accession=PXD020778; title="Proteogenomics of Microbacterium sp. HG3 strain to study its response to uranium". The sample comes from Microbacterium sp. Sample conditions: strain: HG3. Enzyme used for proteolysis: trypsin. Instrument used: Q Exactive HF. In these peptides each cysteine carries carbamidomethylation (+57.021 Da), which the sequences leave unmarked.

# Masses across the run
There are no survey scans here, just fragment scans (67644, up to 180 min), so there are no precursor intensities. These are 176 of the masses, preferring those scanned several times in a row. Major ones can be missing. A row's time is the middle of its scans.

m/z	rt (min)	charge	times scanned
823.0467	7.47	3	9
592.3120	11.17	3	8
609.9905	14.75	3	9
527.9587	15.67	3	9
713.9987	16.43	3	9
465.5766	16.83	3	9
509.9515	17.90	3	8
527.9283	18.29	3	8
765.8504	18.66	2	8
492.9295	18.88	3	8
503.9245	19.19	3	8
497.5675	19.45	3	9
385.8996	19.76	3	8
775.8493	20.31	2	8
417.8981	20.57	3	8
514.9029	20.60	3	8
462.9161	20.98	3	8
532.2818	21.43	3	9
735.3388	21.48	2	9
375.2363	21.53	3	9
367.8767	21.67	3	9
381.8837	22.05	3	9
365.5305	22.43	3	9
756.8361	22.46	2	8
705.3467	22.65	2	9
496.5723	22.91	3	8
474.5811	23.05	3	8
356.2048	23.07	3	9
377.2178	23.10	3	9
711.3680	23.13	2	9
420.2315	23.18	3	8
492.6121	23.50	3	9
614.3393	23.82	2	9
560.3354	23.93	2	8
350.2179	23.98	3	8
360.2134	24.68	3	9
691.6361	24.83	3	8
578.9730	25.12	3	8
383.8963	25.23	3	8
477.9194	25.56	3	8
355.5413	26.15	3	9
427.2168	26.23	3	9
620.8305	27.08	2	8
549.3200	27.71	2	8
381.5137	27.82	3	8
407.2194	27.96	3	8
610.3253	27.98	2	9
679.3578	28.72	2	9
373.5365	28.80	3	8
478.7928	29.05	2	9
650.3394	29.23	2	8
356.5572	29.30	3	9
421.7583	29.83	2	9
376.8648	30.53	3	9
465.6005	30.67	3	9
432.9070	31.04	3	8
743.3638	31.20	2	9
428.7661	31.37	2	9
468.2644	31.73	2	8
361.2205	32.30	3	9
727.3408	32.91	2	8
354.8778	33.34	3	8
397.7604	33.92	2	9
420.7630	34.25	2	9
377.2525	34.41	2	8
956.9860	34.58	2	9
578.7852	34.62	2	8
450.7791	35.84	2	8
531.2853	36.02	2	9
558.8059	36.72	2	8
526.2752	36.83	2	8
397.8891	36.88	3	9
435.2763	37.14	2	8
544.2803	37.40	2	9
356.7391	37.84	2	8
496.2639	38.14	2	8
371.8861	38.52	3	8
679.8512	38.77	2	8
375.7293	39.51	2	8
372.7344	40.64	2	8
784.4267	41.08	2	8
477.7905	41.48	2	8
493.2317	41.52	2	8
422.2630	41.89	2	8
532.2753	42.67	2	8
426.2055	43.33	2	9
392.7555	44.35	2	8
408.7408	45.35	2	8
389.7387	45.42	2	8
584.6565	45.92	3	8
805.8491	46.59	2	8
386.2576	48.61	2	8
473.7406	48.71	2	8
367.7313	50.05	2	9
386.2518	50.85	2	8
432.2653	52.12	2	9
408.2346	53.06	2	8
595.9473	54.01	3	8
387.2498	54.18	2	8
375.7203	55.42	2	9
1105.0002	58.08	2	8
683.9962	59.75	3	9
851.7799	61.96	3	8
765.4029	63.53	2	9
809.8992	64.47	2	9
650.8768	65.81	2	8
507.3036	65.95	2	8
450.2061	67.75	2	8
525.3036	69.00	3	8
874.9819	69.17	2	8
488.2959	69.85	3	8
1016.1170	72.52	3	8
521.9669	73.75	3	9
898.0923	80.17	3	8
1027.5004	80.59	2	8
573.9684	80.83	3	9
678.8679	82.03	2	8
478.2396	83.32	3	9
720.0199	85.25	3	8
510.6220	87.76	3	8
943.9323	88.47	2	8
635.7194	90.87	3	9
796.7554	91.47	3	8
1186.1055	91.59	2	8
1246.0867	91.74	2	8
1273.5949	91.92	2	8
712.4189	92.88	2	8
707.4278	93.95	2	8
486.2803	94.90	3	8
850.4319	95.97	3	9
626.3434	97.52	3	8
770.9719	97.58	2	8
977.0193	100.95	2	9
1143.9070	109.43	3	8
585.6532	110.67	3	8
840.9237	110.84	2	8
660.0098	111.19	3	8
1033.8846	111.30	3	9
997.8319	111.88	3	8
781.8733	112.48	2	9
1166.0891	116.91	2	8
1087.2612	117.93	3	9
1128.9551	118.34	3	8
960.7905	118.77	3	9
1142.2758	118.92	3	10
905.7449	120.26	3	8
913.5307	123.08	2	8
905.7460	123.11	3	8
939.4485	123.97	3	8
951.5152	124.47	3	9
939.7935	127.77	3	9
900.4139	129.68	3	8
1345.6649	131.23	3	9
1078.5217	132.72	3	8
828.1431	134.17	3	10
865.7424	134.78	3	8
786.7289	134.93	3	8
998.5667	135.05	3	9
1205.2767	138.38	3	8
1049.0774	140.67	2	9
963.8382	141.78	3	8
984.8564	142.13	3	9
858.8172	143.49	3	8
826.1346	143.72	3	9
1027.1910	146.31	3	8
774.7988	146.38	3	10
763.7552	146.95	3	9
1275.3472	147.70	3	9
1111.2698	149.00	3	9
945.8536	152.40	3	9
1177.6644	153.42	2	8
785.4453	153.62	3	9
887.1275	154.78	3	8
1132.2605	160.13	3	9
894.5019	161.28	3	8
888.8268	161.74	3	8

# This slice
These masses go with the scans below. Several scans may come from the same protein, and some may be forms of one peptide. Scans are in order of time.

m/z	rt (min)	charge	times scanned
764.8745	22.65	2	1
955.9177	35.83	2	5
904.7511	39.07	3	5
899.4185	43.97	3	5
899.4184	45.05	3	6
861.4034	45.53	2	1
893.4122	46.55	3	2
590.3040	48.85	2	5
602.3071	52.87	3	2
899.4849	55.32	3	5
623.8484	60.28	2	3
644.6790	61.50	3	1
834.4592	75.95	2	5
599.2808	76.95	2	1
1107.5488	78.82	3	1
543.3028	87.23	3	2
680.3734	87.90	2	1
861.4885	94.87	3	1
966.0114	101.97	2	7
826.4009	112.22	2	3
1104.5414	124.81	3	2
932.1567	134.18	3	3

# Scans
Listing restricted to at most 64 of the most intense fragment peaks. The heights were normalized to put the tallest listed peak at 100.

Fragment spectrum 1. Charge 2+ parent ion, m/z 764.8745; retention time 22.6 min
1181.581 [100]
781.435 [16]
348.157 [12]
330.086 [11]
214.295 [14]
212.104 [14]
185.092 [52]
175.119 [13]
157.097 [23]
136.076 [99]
Identified fragments: [(136.076, "Imm-Y"), (157.097, "a_2"), (175.119, "y_1"), (185.092, "b_2"), (348.157, "b_3"), (781.435, "y_7"), (1181.581, "y_11")]
Match: SPYPSSEGIHAVER
Chance of being right: 0.90

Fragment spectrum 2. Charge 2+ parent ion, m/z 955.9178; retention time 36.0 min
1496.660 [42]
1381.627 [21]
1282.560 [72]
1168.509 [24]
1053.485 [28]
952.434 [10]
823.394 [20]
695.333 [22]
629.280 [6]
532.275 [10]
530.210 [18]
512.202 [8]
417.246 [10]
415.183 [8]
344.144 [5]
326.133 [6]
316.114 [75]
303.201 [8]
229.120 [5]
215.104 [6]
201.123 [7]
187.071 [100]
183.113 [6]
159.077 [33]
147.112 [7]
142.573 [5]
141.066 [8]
Identified fragments: [(147.112, "y_1"), (159.077, "a_2"), (187.071, "b_2"), (201.123, "int EV-CO"), (215.104, "int VD"), (229.120, "int EV"), (303.201, "y_3"), (316.114, "b_3"), (326.133, "int EVD-H2O"), (344.144, "int EVD"), (415.183, "b_4"), (417.246, "y_4"), (512.202, "b_5-H2O"), (530.210, "b_5"), (532.275, "y_5"), (629.280, "b_6"), (695.333, "y_6"), (823.394, "y_7"), (952.434, "y_8"), (1053.485, "y_9"), (1168.509, "y_10"), (1282.560, "y_11"), (1381.627, "y_12"), (1496.660, "y_13")]
Match: GEEVDVNDTEQYDNGVK
Chance of being right: 0.99
From: Sugar ABC transporter substrate-binding protein (xylF, A0A4Y4BA09, Microbacterium maritypicum)

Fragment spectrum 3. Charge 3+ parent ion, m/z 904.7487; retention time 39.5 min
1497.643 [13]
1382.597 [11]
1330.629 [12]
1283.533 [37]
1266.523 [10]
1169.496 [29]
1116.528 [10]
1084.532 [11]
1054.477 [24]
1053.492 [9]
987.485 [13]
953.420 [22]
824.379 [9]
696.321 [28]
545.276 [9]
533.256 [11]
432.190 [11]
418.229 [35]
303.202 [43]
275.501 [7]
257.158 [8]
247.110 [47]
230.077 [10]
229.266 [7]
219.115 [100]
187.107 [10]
Identified fragments: [(219.115, "a_2"), (230.077, "int ND"), (247.110, "b_2"), (257.158, "int QK"), (303.202, "y_3"), (418.229, "y_4"), (432.190, "b_4"), (533.256, "y_5"), (545.276, "b_5"), (696.321, "y_6"), (824.379, "y_7"), (953.420, "y_8"), (987.485, "b_9"), (1054.477, "y_9"), (1116.528, "b_10"), (1169.496, "y_10"), (1266.523, "y_11-NH3"), (1283.533, "y_11"), (1330.629, "b_12"), (1382.597, "y_12"), (1497.643, "y_13")]
Match: M[Oxidation]VGQLQKGEEVDVNDTEQYDN[Deamidated]GVK
Chance of being right: 0.99
From: Sugar ABC transporter substrate-binding protein (xylF, A0A4Y4BA09, Microbacterium maritypicum)

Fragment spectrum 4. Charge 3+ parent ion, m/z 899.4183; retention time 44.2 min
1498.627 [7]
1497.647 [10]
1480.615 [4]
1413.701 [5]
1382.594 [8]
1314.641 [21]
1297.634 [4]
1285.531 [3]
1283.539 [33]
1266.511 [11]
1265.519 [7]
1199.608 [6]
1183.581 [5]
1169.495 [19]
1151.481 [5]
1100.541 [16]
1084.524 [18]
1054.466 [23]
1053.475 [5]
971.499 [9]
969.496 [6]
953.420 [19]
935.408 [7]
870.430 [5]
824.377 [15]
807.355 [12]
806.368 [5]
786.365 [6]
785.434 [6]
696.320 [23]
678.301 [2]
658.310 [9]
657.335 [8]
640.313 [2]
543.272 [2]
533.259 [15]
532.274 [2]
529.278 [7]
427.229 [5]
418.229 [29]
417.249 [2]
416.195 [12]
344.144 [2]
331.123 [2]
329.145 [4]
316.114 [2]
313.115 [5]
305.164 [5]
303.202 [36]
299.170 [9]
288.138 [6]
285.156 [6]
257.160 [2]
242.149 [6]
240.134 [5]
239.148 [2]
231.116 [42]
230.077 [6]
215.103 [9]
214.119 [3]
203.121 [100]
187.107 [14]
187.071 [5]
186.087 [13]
Compared with scan 3, this peptide measures about 15.99 Da lighter. Shared peaks include scan 3's y_6, y_7, y_8, y_9, y_10, y_11, y_12 and y_13. Moved by the same mass: that scan's b_2 to 231.116, b_4 to 416.195, b_5 to 529.278, b_9 to 971.499, b_10 to 1100.541.
Identified fragments: [(186.087, "int GQ"), (187.071, "int GE"), (187.107, "int VD-CO"), (203.121, "a_2"), (214.119, "int VN"), (215.103, "int VD"), (230.077, "int ND"), (231.116, "b_2"), (242.149, "int QL"), (257.160, "int QK"), (285.156, "int VGQ"), (288.138, "b_3"), (299.170, "int GQL"), (303.202, "y_3"), (313.115, "int NDT-H2O"), (316.114, "int GEE"), (329.145, "int DVN"), (331.123, "int NDT"), (344.144, "int EVD"), (416.195, "b_4"), (418.229, "y_4"), (427.229, "int GQLQ"), (529.278, "b_5"), (533.259, "y_5"), (640.313, "b_6-NH3"), (657.335, "b_6"), (696.320, "y_6"), (785.434, "b_7"), (806.368, "y_7-H2O"), (807.355, "y_7-NH3"), (824.377, "y_7"), (935.408, "y_8-H2O"), (953.420, "y_8"), (971.499, "b_9"), (1054.466, "y_9"), (1100.541, "b_10"), (1151.481, "y_10-H2O"), (1169.495, "y_10"), (1199.608, "b_11"), (1265.519, "y_11-H2O"), (1266.511, "y_11-NH3"), (1283.539, "y_11"), (1314.641, "b_12"), (1382.594, "y_12"), (1413.701, "b_13"), (1480.615, "y_13-NH3"), (1497.647, "y_13")]
Match: MVGQLQKGEEVDVNDTEQYDN[Deamidated]GVK
Chance of being right: 0.99
From: Sugar ABC transporter substrate-binding protein (xylF, A0A4Y4BA09, Microbacterium maritypicum)

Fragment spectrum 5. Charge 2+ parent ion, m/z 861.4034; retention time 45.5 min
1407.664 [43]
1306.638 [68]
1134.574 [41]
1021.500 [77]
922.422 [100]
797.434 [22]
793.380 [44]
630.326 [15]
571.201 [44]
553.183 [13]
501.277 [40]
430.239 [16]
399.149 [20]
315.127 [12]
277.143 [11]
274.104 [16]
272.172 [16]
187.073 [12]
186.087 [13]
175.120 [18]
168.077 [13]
Identified fragments: [(168.077, "b_2-H2O"), (175.120, "y_1"), (186.087, "b_2"), (187.073, "int GE"), (272.172, "y_2"), (274.104, "int TGD"), (315.127, "b_3"), (399.149, "b_4-NH3"), (430.239, "y_4"), (501.277, "y_5"), (571.201, "b_6-NH3"), (630.326, "y_6"), (793.380, "y_7"), (922.422, "y_8"), (1021.500, "y_9"), (1134.574, "y_10"), (1306.638, "y_12"), (1407.664, "y_13")]
Match: QGETGDLVEYEAGTPR
Chance of being right: 0.99
From: Membrane protein (MLI01_15050, A0A4Y4B865, Microbacterium maritypicum)

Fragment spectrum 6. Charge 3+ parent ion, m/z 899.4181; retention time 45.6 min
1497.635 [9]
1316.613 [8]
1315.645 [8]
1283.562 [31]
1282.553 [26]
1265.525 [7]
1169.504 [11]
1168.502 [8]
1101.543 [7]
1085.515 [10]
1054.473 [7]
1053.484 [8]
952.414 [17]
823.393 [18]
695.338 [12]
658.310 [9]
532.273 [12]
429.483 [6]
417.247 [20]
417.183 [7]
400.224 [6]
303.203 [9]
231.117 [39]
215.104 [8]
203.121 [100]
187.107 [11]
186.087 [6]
Relative to scan 2, the neutral mass is about 785.41 Da heavier. Shared peaks include that scan's y_3, y_4, y_5, y_6, y_7, y_9, y_10 and y_11. Moved by the same mass: scan 2's b_3 to 1101.543 (b_10 here), b_5 to 1315.645 (b_12 here).
Identified fragments: [(187.107, "int VD-CO"), (203.121, "a_2"), (215.104, "int VD"), (231.117, "b_2"), (303.203, "y_3"), (400.224, "y_4-NH3"), (417.183, "b_4"), (417.247, "y_4"), (532.273, "y_5"), (658.310, "b_6"), (695.338, "y_6"), (823.393, "y_7"), (1053.484, "y_9"), (1101.543, "b_10"), (1168.502, "y_10"), (1265.525, "y_11-NH3"), (1282.553, "y_11"), (1283.562, "y_11+i"), (1315.645, "b_12")]
Match: MVGQ[Deamidated]LQKGEEVDVNDTEQYDNGVK
Chance of being right: 0.85
Close rivals: MVGQLQ[Deamidated]KGEEVDVNDTEQYDNGVK, 0.10
The doubt is over which residue is modified.
From: Sugar ABC transporter substrate-binding protein (xylF, A0A4Y4BA09, Microbacterium maritypicum)

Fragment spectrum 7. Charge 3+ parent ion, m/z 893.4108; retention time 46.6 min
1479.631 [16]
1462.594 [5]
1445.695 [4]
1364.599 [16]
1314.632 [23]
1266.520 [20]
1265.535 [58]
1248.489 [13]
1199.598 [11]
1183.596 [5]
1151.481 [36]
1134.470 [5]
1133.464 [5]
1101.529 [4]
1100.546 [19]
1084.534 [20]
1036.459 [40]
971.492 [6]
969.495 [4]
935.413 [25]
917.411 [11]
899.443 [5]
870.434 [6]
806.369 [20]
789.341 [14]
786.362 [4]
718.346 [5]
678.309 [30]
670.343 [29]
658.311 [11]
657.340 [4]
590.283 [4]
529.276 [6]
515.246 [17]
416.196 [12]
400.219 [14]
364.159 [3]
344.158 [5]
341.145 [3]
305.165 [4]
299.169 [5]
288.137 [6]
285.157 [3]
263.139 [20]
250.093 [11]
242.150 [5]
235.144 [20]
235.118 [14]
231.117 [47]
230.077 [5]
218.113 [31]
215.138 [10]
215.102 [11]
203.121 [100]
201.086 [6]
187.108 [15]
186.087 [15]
Against scan 4, this peptide measures about 18.02 Da lighter. Shared peaks include scan 4's b_3, b_4, b_5, b_6, b_9, b_10, b_11 and b_12. Moved by the same mass: scan 4's y_5 to 515.246, y_6 to 678.309, y_7 to 806.369, y_8 to 935.413, y_9 to 1036.459.
Identified fragments: [(186.087, "int GQ"), (187.108, "int VD-CO"), (203.121, "a_2"), (215.102, "int VD"), (230.077, "int ND"), (231.117, "b_2"), (242.150, "int QL"), (285.157, "int VGQ"), (288.137, "b_3"), (400.219, "y_4"), (416.196, "b_4"), (515.246, "y_5"), (529.276, "b_5"), (657.340, "b_6"), (678.309, "y_6"), (789.341, "y_7-NH3"), (806.369, "y_7"), (917.411, "y_8-H2O"), (935.413, "y_8"), (971.492, "b_9"), (1036.459, "y_9"), (1100.546, "b_10"), (1133.464, "y_10-H2O"), (1134.470, "y_10-NH3"), (1151.481, "y_10"), (1199.598, "b_11"), (1248.489, "y_11-NH3"), (1265.535, "y_11"), (1314.632, "b_12"), (1364.599, "y_12"), (1462.594, "y_13-NH3"), (1479.631, "y_13")]
Match: MVGQLQKGEEVDVNDTEQYDN[Ammonia-loss]GVK
Chance of being right: 0.70
From: Sugar ABC transporter substrate-binding protein (xylF, A0A4Y4BA09, Microbacterium maritypicum), if the peptide is right

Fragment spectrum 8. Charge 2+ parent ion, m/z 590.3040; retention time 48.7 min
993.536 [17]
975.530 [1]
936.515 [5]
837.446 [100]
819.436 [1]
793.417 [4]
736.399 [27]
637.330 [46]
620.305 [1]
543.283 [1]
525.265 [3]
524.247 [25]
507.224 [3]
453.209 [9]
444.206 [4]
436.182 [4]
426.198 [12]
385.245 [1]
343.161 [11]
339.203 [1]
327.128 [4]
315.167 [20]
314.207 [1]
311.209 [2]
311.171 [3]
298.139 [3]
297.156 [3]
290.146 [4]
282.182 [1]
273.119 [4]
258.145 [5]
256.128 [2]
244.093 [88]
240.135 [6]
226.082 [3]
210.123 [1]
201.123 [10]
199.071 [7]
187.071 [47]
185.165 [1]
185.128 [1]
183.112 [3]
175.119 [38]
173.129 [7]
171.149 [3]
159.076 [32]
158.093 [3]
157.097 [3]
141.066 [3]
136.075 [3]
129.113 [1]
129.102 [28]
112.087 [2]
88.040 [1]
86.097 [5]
Identified fragments: [(86.097, "Imm-L/I"), (88.040, "a_1"), (112.087, "Imm-R-NH3"), (129.102, "int GV-CO"), (129.113, "Imm-R"), (136.075, "Imm-Y"), (157.097, "int GV"), (158.093, "y_1-NH3"), (159.076, "a_2"), (173.129, "int VT-CO"), (175.119, "y_1"), (183.112, "int VT-H2O"), (185.128, "int IA"), (187.071, "b_2"), (201.123, "int VT"), (226.082, "b_3-H2O"), (240.135, "int GVT-H2O"), (244.093, "b_3"), (258.145, "int GVT"), (273.119, "y_2-NH3"), (290.146, "y_2"), (314.207, "int TVI"), (315.167, "a_4"), (343.161, "b_4"), (385.245, "int TVIA"), (426.198, "b_5-H2O"), (436.182, "y_3-NH3"), (444.206, "b_5"), (453.209, "y_3"), (507.224, "y_4-NH3"), (524.247, "y_4"), (525.265, "b_6-H2O"), (543.283, "b_6"), (620.305, "y_5-NH3"), (637.330, "y_5"), (736.399, "y_6"), (819.436, "y_7-H2O"), (837.446, "y_7"), (936.515, "y_8"), (975.530, "y_9-H2O"), (993.536, "y_9")]
Match: DAGVTVIAYDR
Chance of being right: 0.99
From: Sugar ABC transporter substrate-binding protein (xylF, A0A4Y4BA09, Microbacterium maritypicum)

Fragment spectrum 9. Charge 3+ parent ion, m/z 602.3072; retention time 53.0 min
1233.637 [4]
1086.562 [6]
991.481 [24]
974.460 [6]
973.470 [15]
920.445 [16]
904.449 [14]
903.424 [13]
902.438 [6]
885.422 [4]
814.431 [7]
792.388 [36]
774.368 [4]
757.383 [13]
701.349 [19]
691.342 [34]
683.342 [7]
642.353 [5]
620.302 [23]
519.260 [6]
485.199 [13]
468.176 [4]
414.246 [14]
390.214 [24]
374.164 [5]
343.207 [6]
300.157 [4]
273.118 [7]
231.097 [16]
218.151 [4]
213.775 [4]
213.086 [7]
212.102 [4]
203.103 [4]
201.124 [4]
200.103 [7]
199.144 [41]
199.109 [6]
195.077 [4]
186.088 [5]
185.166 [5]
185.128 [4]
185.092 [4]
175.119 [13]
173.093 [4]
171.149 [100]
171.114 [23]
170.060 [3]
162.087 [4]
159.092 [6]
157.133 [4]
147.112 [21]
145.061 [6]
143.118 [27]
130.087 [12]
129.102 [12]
Identified fragments: [(129.102, "y_1-H2O"), (130.087, "y_1-NH3"), (145.061, "int SG"), (147.112, "y_1"), (157.133, "int IA-CO"), (159.092, "Imm-W"), (171.149, "a_2"), (173.093, "int TA"), (185.128, "int IA"), (186.088, "int GQ"), (199.144, "b_2"), (200.103, "int AQ"), (203.103, "int TE-CO"), (213.086, "int TE-H2O"), (231.097, "int TE"), (273.118, "int SGQ"), (374.164, "int SGQT"), (390.214, "y_3"), (519.260, "y_4"), (620.302, "y_5"), (683.342, "b_7-H2O"), (691.342, "y_6"), (701.349, "b_7"), (774.368, "y_7-H2O"), (792.388, "y_7"), (814.431, "b_8"), (902.438, "y_8-H2O"), (903.424, "y_8-NH3"), (920.445, "y_8"), (973.470, "y_9-H2O"), (974.460, "y_9-NH3"), (991.481, "y_9"), (1086.562, "y_10-H2O")]
Match: VVSGQTEIAQTATEGWK
Chance of being right: 0.99
From: a variant or close relative of Sugar ABC transporter substrate-binding protein (xylF, A0A4Y4BA09, Microbacterium maritypicum)

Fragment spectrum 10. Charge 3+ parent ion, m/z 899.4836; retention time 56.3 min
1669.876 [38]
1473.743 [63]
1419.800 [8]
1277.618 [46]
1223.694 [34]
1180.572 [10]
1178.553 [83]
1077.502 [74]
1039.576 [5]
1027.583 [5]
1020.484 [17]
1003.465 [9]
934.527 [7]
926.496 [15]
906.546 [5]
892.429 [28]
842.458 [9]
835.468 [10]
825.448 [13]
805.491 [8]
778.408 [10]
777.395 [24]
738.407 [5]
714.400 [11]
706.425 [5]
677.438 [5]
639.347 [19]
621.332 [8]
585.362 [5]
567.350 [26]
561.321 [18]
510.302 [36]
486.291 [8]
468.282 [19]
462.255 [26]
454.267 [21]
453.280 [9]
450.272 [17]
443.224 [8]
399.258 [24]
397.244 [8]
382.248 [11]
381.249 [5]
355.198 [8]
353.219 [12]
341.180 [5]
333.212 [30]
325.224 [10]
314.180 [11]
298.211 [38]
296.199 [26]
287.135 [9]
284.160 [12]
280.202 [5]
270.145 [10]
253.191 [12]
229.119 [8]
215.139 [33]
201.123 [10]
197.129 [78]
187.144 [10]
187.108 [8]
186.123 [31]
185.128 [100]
Identified fragments: [(185.128, "b_2"), (186.123, "int GK"), (187.108, "int SV"), (187.144, "int IT-CO"), (197.129, "int PV"), (201.123, "int VT"), (215.139, "int IT"), (229.119, "int VQ[Deamidated]"), (280.202, "b_3-H2O"), (287.135, "int TGQ"), (298.211, "b_3"), (314.180, "int GAGK"), (325.224, "int KPV"), (333.212, "y_3"), (381.249, "b_4-H2O"), (397.244, "int PVVT"), (399.258, "b_4"), (454.267, "int PVVTG"), (462.255, "y_4"), (468.282, "b_5-H2O"), (486.291, "b_5"), (561.321, "y_5"), (567.350, "b_6-H2O"), (585.362, "b_6"), (714.400, "b_7"), (777.395, "y_7"), (842.458, "b_9"), (892.429, "y_8"), (1003.465, "y_9-NH3"), (1020.484, "y_9"), (1027.583, "b_11"), (1077.502, "y_10"), (1178.553, "y_11"), (1223.694, "b_13"), (1277.618, "y_12"), (1419.800, "b_15"), (1473.743, "y_14"), (1669.876, "y_16")]
Match: AIITSVQ[Deamidated]GAGKPVPVVTGQDSEVESVK
Chance of being right: 0.98
From: Sugar ABC transporter substrate-binding protein (xylF, A0A4Y4BA09, Microbacterium maritypicum)

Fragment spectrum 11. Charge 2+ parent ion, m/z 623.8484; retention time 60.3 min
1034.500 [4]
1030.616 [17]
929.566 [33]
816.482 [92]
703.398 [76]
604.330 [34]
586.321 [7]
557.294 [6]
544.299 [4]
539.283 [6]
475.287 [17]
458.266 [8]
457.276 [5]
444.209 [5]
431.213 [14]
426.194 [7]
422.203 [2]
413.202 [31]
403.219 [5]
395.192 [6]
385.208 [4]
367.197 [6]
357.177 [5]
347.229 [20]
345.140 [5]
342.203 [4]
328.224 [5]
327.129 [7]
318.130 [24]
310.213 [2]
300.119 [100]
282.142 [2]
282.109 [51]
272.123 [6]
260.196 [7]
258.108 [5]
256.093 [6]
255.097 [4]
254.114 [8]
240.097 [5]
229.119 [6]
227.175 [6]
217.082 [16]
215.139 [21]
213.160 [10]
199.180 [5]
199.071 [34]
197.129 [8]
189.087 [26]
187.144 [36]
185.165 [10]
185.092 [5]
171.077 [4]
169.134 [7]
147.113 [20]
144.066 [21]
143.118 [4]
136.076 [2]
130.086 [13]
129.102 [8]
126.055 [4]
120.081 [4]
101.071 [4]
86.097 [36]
Identified fragments: [(86.097, "Imm-L/I"), (101.071, "Imm-Q"), (129.102, "y_1-H2O"), (130.086, "y_1-NH3"), (147.113, "y_1"), (185.165, "int LV-CO"), (187.144, "int TL-CO"), (189.087, "a_2"), (197.129, "int TL-H2O"), (199.071, "b_2-H2O"), (199.180, "int LL-CO"), (213.160, "int LV"), (215.139, "int TL"), (217.082, "b_2"), (227.175, "int LL"), (229.119, "int VE"), (240.097, "int EQ-H2O"), (258.108, "int EQ"), (260.196, "y_2"), (300.119, "b_3-H2O"), (310.213, "int TLL-H2O"), (318.130, "b_3"), (327.129, "int EQS-H2O"), (328.224, "int TLL"), (342.203, "int LVE"), (345.140, "int EQS"), (347.229, "y_3"), (357.177, "int VEQ"), (403.219, "a_4"), (413.202, "b_4-H2O"), (431.213, "b_4"), (444.209, "int VEQS"), (457.276, "y_4-H2O"), (475.287, "y_4"), (544.299, "b_5"), (586.321, "y_5-H2O"), (604.330, "y_5"), (703.398, "y_6"), (816.482, "y_7"), (929.566, "y_8"), (1030.616, "y_9")]
Match: DTTLLVEQSIK
Chance of being right: 0.99
From: Sugar ABC transporter substrate-binding protein (xylF, A0A4Y4BA09, Microbacterium maritypicum)

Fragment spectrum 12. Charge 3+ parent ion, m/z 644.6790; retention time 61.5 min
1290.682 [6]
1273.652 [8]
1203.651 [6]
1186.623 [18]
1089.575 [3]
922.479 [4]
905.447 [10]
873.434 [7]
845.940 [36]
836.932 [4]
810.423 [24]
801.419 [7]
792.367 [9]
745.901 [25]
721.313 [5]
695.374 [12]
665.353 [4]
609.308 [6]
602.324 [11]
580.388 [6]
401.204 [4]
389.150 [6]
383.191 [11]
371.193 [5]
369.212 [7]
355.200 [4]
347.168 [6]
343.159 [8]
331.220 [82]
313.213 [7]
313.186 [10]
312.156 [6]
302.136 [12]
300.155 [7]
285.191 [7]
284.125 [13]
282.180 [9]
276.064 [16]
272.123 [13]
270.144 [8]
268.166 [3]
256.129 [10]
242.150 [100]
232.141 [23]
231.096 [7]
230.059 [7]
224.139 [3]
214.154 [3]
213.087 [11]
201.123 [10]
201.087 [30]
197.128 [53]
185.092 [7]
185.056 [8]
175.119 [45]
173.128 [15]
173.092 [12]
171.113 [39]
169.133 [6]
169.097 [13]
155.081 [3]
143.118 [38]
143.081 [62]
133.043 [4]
Identified fragments: [(143.081, "b_2"), (143.118, "int AV-CO"), (169.097, "int PA"), (171.113, "int AV"), (173.092, "int AE-CO"), (173.128, "int TV-CO"), (175.119, "y_1"), (185.092, "int SP"), (201.087, "int AE"), (201.123, "int TV"), (213.087, "int ET-H2O"), (214.154, "a_3"), (224.139, "b_3-H2O"), (231.096, "int ET"), (242.150, "b_3"), (256.129, "int SPA"), (282.180, "int PAL"), (284.125, "int AET-H2O"), (285.191, "a_4"), (300.155, "int VAE"), (302.136, "int AET"), (313.186, "b_4"), (331.220, "y_2"), (355.200, "int VSPA"), (369.212, "int SPAL"), (371.193, "int AVAE"), (401.204, "int VAET"), (602.324, "y_10²⁺"), (609.308, "y_4"), (695.374, "y_12²⁺"), (745.901, "y_13²⁺"), (792.367, "y_6-NH3"), (801.419, "y_14-H2O²⁺"), (810.423, "y_14²⁺"), (836.932, "y_15-H2O²⁺"), (845.940, "y_15²⁺"), (905.447, "y_7-NH3"), (922.479, "y_7"), (1089.575, "y_9-NH3"), (1186.623, "y_10-NH3"), (1203.651, "y_10"), (1273.652, "y_11-NH3"), (1290.682, "y_11")]
Match: AAVAETVSPALLAEYDRR
Chance of being right: 0.99

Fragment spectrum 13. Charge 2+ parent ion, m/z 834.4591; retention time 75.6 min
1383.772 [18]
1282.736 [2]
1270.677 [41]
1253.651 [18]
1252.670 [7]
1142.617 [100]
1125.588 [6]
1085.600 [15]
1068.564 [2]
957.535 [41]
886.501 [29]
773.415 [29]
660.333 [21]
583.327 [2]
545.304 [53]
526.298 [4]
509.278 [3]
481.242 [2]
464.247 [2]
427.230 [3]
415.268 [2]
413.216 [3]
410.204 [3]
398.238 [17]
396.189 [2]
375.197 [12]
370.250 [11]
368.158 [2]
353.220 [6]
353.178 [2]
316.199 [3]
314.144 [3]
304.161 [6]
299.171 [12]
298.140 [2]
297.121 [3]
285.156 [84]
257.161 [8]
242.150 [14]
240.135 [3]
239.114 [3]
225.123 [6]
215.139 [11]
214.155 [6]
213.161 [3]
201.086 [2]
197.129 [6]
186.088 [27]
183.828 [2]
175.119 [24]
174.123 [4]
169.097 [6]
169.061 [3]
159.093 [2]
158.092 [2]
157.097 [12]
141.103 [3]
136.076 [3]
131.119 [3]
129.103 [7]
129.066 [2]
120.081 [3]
Identified fragments: [(129.103, "a_2"), (157.097, "b_2"), (158.092, "y_1-NH3"), (175.119, "y_1"), (186.088, "int GQ"), (201.086, "int AE"), (214.155, "int QL-CO"), (242.150, "int QL"), (257.161, "a_3"), (285.156, "b_3"), (299.171, "int GQL"), (304.161, "y_2"), (314.144, "int QGQ"), (375.197, "y_3"), (398.238, "b_4"), (427.230, "int GQLQ"), (509.278, "b_5-NH3"), (526.298, "b_5"), (545.304, "y_5"), (583.327, "b_6"), (660.333, "y_6"), (773.415, "y_7"), (886.501, "y_8"), (957.535, "y_9"), (1068.564, "y_10-NH3"), (1085.600, "y_10"), (1125.588, "y_11-NH3"), (1142.617, "y_11"), (1252.670, "y_12-H2O"), (1253.651, "y_12-NH3"), (1270.677, "y_12"), (1383.772, "y_13")]
Match: VGQLQGQALLDGLAER
Chance of being right: 0.99
From: Sugar ABC transporter substrate-binding protein (xylF, A0A4Y4BA09, Microbacterium maritypicum)

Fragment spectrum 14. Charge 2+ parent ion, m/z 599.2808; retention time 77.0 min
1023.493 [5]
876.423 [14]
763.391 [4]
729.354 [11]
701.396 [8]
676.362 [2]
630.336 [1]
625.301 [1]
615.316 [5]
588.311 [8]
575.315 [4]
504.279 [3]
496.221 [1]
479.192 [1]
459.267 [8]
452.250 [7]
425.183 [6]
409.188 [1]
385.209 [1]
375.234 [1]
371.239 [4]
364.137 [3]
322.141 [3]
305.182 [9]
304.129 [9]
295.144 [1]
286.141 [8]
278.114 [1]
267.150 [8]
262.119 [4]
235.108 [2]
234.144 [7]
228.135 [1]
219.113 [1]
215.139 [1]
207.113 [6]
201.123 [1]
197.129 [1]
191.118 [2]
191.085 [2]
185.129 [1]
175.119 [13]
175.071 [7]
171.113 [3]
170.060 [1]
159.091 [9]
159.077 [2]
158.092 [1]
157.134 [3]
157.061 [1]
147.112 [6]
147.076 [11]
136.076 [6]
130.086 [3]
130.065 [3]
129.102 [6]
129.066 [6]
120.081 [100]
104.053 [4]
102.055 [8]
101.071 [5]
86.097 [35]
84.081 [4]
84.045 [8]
Identified fragments: [(84.081, "Imm-K-NH3"), (120.081, "Imm-F"), (129.102, "y_1-H2O"), (130.086, "y_1-NH3"), (136.076, "Imm-Y"), (147.076, "a_2"), (147.112, "y_1"), (157.061, "b_2-H2O"), (159.077, "int AS"), (175.071, "b_2"), (191.118, "int FA-CO"), (207.113, "int SF-CO"), (219.113, "int FA"), (234.144, "y_2"), (235.108, "int SF"), (262.119, "int FN"), (267.150, "int FF-CO"), (278.114, "int NY"), (295.144, "int FF"), (304.129, "b_3-H2O"), (305.182, "y_3"), (322.141, "b_3"), (409.188, "int FFN"), (425.183, "int FNY"), (452.250, "y_4"), (496.221, "int SFFN"), (615.316, "y_5"), (729.354, "y_6"), (876.423, "y_7"), (1023.493, "y_8")]
Match: SSFFNYFASK
Chance of being right: 0.99
From: TetR/AcrR family transcriptional regulator (PWF71_09005, A0AAJ5SJE1, Microbacterium maritypicum)

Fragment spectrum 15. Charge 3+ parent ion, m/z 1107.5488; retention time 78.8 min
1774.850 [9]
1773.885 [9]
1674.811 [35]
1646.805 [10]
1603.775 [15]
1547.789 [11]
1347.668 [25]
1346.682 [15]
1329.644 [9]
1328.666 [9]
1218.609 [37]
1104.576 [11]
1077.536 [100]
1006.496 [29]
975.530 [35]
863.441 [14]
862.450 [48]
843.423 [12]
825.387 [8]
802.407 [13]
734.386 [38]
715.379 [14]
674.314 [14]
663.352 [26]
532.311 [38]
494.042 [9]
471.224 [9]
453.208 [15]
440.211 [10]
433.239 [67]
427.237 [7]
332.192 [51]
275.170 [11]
Identified fragments: [(275.170, "y_3"), (332.192, "y_4"), (433.239, "y_5"), (440.211, "int PDVQ"), (532.311, "y_6"), (663.352, "y_7"), (674.314, "int PDVQYA"), (715.379, "b_7"), (734.386, "y_8"), (802.407, "y_15²⁺"), (843.423, "b_8"), (862.450, "y_9"), (975.530, "y_10"), (1006.496, "b_9"), (1077.536, "b_10"), (1104.576, "y_11"), (1218.609, "y_12"), (1328.666, "y_13-H2O"), (1329.644, "b_25²⁺"), (1346.682, "y_13"), (1603.775, "y_15"), (1646.805, "b_16"), (1674.811, "y_16"), (1773.885, "y_17")]
Match: AGFKPDVQYAPASNTVAEQQNQ[Deamidated]IQAMVTGGAK
Chance of being right: 0.75
Close rivals: AGFKPDVQYAPASNTVAEQQN[Deamidated]QIQAMVTGGAK, 0.20
The doubt is over which residue is modified.
From: Sugar ABC transporter substrate-binding protein (xylF, A0A4Y4BA09, Microbacterium maritypicum)

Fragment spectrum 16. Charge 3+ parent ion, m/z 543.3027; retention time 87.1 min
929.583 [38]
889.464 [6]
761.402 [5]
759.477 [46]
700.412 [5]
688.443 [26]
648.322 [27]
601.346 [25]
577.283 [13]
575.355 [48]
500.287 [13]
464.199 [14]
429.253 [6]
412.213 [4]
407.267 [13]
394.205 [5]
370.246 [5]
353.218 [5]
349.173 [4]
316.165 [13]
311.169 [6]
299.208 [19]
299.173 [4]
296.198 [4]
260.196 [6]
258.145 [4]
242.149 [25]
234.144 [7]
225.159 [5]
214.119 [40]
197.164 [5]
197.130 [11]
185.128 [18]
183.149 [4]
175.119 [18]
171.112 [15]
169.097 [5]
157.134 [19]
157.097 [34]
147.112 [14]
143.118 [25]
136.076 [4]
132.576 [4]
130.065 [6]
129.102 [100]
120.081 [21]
Identified fragments: [(129.102, "y_1-H2O"), (147.112, "y_1"), (157.134, "a_2"), (185.128, "b_2"), (234.144, "y_2"), (349.173, "y_3"), (464.199, "y_4"), (577.283, "y_5"), (648.322, "y_6"), (761.402, "y_7"), (889.464, "y_9")]
Match: LALAEQIGAIAIDDSK
Chance of being right: 0.99
Likely also present: GVGLALPAFIK, charge 2, m/z 543.34; its peaks: b_2 157.097, b_3 214.119, y_2 260.196, y_3 407.267, y_5 575.355, y_6 688.443, y_7 759.477, y_9 929.583

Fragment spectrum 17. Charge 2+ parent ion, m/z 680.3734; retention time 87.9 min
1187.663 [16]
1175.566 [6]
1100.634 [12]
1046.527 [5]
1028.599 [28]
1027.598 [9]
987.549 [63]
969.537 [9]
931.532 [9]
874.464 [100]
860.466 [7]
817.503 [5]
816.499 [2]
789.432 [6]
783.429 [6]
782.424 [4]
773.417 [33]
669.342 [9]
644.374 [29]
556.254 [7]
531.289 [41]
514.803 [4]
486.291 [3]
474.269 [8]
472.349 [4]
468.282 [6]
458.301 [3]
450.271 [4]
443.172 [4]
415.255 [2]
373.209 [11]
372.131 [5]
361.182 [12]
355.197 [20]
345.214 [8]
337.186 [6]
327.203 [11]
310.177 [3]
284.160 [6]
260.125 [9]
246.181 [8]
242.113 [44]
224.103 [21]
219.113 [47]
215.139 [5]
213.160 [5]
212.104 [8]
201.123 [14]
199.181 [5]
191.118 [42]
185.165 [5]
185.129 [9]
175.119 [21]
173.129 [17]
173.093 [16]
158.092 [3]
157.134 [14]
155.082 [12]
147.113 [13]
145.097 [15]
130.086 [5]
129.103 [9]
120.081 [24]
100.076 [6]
Identified fragments: [(145.097, "a_2"), (155.082, "b_2-H2O"), (158.092, "y_1-NH3"), (173.093, "b_2"), (173.129, "int SL-CO"), (175.119, "y_1"), (201.123, "int SL"), (215.139, "int LT"), (242.113, "b_3-H2O"), (260.125, "b_3"), (345.214, "a_4"), (355.197, "b_4-H2O"), (361.182, "y_3"), (373.209, "b_4"), (415.255, "int TSLL"), (458.301, "a_5"), (468.282, "b_5-H2O"), (474.269, "y_4"), (486.291, "b_5"), (531.289, "y_5"), (644.374, "y_6"), (773.417, "y_7"), (874.464, "y_8"), (969.537, "y_9-H2O"), (987.549, "y_9"), (1100.634, "y_10"), (1187.663, "y_11")]
Match: ATSLLTELGLGER
Chance of being right: 0.90

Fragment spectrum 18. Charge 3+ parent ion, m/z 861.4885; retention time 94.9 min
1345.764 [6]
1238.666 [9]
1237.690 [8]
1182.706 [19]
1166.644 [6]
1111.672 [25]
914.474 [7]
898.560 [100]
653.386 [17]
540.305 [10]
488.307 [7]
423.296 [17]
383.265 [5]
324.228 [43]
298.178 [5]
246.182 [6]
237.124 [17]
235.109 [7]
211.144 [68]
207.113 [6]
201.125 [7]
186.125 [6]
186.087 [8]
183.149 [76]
Identified fragments: [(183.149, "a_2"), (186.087, "int NA"), (201.125, "int VT"), (207.113, "int AY-CO"), (211.144, "b_2"), (235.109, "int AY"), (246.182, "y_2"), (298.178, "int PSL"), (324.228, "b_3"), (423.296, "b_4"), (488.307, "y_4"), (540.305, "int PSLLE"), (653.386, "int PSLLEI"), (898.560, "y_8"), (1111.672, "y_10"), (1166.644, "b_11"), (1182.706, "y_11"), (1345.764, "y_12")]
Match: PIIVTKENAAEAYANVPSLLEIVK
Chance of being right: 0.90
From: Sugar ABC transporter substrate-binding protein (xylF, A0A4Y4BA09, Microbacterium maritypicum)

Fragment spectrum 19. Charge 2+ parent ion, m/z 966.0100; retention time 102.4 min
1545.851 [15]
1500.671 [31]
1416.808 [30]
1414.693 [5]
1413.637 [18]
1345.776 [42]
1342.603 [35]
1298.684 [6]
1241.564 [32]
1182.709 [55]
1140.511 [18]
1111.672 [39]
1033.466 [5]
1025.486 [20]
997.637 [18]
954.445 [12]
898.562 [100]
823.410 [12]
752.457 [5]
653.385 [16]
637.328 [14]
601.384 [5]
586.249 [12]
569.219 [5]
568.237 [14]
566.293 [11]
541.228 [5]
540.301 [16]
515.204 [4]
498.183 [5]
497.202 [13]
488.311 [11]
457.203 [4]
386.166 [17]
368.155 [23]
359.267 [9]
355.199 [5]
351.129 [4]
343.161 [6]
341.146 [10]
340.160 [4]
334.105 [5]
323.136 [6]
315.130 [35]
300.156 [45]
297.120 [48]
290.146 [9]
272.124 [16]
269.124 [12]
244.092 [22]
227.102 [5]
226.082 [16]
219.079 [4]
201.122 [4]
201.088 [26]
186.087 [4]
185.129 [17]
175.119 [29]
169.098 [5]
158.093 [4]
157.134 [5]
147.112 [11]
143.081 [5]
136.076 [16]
Compared with scan 18, this peptide measures about 651.44 Da lighter. Shared peaks include that scan's y_4, y_8, y_10, y_11 and y_12. Shifted by that mass: that scan's b_11 to 515.204 (b_5 here).
Identified fragments: [(136.076, "Imm-Y"), (143.081, "int AA"), (147.112, "y_1"), (158.093, "int NA-CO"), (186.087, "int NA"), (201.088, "int AE"), (201.122, "int SL"), (226.082, "b_2-H2O"), (244.092, "b_2"), (272.124, "int AAE"), (297.120, "b_3-H2O"), (315.130, "b_3"), (343.161, "int AAEA"), (359.267, "y_3"), (368.155, "b_4-H2O"), (386.166, "b_4"), (488.311, "y_4"), (497.202, "b_5-H2O"), (498.183, "b_5-NH3"), (515.204, "b_5"), (540.301, "int PSLLE"), (568.237, "b_6-H2O"), (569.219, "b_6-NH3"), (586.249, "b_6"), (601.384, "y_5"), (653.385, "int PSLLEI"), (898.562, "y_8"), (997.637, "y_9"), (1033.466, "b_10"), (1111.672, "y_10"), (1182.709, "y_11"), (1345.776, "y_12"), (1416.808, "y_13"), (1545.851, "y_14")]
Match: ENAAEAYANVPSLLEIVK
Chance of being right: 0.99
From: Sugar ABC transporter substrate-binding protein (xylF, A0A4Y4BA09, Microbacterium maritypicum)

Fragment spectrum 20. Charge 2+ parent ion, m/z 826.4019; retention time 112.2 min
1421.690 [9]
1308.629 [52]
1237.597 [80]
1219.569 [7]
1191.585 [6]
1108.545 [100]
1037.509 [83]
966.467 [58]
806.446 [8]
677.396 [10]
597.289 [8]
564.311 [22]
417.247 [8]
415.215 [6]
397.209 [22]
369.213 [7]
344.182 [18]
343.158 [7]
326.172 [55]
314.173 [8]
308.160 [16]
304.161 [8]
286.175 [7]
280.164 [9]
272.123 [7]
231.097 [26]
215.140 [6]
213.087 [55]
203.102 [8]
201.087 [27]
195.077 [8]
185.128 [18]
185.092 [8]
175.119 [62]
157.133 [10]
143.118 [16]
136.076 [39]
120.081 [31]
Identified fragments: [(120.081, "Imm-F"), (157.133, "int LA-CO"), (175.119, "y_1"), (185.128, "int LA"), (201.087, "int AE"), (203.102, "a_2"), (213.087, "b_2-H2O"), (215.140, "int TL"), (231.097, "b_2"), (272.123, "int AEA"), (286.175, "int TLA"), (304.161, "y_2"), (314.173, "int LAE"), (326.172, "b_3-H2O"), (343.158, "int AEAA"), (344.182, "b_3"), (397.209, "b_4-H2O"), (415.215, "b_4"), (417.247, "y_3"), (564.311, "y_4"), (597.289, "b_6-H2O"), (677.396, "y_5"), (806.446, "y_6"), (966.467, "y_7"), (1037.509, "y_8"), (1108.545, "y_9"), (1219.569, "y_10-H2O"), (1237.597, "y_10"), (1308.629, "y_11"), (1421.690, "y_12")]
Match: ETLAEAACELFLER
Chance of being right: 0.99
From: TetR/AcrR family transcriptional regulator (PWF71_09005, A0AAJ5SJE1, Microbacterium maritypicum)

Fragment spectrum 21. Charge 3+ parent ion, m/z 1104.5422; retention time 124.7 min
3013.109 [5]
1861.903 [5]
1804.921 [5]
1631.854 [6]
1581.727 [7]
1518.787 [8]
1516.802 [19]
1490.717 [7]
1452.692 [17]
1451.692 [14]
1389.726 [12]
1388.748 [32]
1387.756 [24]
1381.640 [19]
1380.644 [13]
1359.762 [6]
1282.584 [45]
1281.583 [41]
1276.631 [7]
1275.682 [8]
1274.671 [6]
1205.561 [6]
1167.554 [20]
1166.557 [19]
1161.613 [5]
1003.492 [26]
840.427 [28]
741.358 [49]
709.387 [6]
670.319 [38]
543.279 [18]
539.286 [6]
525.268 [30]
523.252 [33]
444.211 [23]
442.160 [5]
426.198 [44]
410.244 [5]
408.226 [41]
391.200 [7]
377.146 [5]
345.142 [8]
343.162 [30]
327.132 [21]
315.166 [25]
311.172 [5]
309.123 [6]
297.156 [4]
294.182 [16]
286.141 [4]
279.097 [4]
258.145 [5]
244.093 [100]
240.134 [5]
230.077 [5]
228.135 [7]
Against scan 8, the neutral mass is about 2132.01 Da heavier. Shared peaks include scan 8's b_3, b_4, b_5 and b_6.
Identified fragments: [(228.135, "int AGV"), (230.077, "int DN"), (240.134, "int GVT-H2O"), (244.093, "b_3"), (258.145, "int GVT"), (279.097, "int YD"), (286.141, "int AVD"), (294.182, "y_2"), (315.166, "a_4"), (327.132, "int YY"), (343.162, "b_4"), (345.142, "int ENT"), (377.146, "int FDN"), (391.200, "y_3-NH3"), (408.226, "y_3"), (426.198, "b_5-H2O"), (442.160, "int DYY"), (444.211, "b_5"), (523.252, "y_4"), (525.268, "b_6-H2O"), (543.279, "b_6"), (670.319, "y_5"), (709.387, "b_8-H2O"), (741.358, "y_6"), (840.427, "y_7"), (1003.492, "y_8"), (1166.557, "y_9"), (1167.554, "y_9+i"), (1274.671, "b_12"), (1275.682, "b_12+i"), (1281.583, "y_10"), (1282.584, "y_10+i"), (1359.762, "a_13"), (1380.644, "y_11"), (1381.640, "y_11+i"), (1387.756, "b_13"), (1388.748, "b_13+i"), (1451.692, "y_12"), (1452.692, "b_26²⁺"), (1516.802, "b_14")]
Match: DAGVTVIAYDRLIENTEAVDYYVAFDNFK
Chance of being right: 0.99
From: Sugar ABC transporter substrate-binding protein (xylF, A0A4Y4BA09, Microbacterium maritypicum)

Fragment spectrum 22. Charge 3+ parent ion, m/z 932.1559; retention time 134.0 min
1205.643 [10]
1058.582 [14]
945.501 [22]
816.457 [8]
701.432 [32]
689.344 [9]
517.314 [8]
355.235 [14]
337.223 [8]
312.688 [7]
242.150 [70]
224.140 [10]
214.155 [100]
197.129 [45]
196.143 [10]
Identified fragments: [(214.155, "a_2"), (224.140, "b_2-H2O"), (242.150, "b_2"), (337.223, "b_3-H2O"), (355.235, "b_3"), (517.314, "y_5"), (701.432, "y_7"), (816.457, "y_8"), (945.501, "y_9"), (1058.582, "y_10"), (1205.643, "y_11")]
Match: QILQGDDIADRVQHFIEDAISGVVR
Chance of being right: 0.90

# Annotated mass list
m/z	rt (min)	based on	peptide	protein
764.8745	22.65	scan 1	SPYPSSEGIHAVER	-
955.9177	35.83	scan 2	GEEVDVNDTEQYDNGVK	xylF
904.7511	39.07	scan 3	M[Oxidation]VGQLQKGEEVDVNDTEQYDN[Deamidated]GVK	xylF
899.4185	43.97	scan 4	MVGQLQKGEEVDVNDTEQYDN[Deamidated]GVK	xylF
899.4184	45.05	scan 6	MVGQ[Deamidated]LQKGEEVDVNDTEQYDNGVK (site uncertain)	xylF
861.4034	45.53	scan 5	QGETGDLVEYEAGTPR	Membrane protein (A0A4Y4B865)
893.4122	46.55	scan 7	MVGQLQKGEEVDVNDTEQYDN[Ammonia-loss]GVK (uncertain)	xylF, if the peptide is right
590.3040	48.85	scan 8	DAGVTVIAYDR	xylF
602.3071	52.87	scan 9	VVSGQTEIAQTATEGWK	a variant or close relative of xylF
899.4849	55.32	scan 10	AIITSVQ[Deamidated]GAGKPVPVVTGQDSEVESVK	xylF
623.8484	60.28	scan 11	DTTLLVEQSIK	xylF
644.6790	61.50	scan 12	AAVAETVSPALLAEYDRR	-
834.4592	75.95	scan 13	VGQLQGQALLDGLAER	xylF
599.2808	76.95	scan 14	SSFFNYFASK	TetR/AcrR family transcriptional regulator (A0AAJ5SJE1)
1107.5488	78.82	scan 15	AGFKPDVQYAPASNTVAEQQNQ[Deamidated]IQAMVTGGAK (site uncertain)	xylF
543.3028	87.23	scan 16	LALAEQIGAIAIDDSK	-
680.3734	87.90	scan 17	ATSLLTELGLGER	-
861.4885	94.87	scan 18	PIIVTKENAAEAYANVPSLLEIVK	xylF
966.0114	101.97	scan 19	ENAAEAYANVPSLLEIVK	xylF
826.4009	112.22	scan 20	ETLAEAACELFLER	TetR/AcrR family transcriptional regulator (A0AAJ5SJE1)
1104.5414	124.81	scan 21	DAGVTVIAYDRLIENTEAVDYYVAFDNFK	xylF
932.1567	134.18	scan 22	QILQGDDIADRVQHFIEDAISGVVR	-

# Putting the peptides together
- Scans 2, 3, 4, 6, 8, 9, 10, 11, 13, 15, 18, 19 and 21: 11 peptides of Sugar ABC transporter substrate-binding protein (xylF, A0A4Y4BA09, Microbacterium maritypicum) or of its close relatives. Scan 7 may belong here too.
- Scans 14 and 20: 2 peptides of TetR/AcrR family transcriptional regulator (PWF71_09005, A0AAJ5SJE1, Microbacterium maritypicum). These scans cover residues 16-29 and 48-57 of its 194 residues.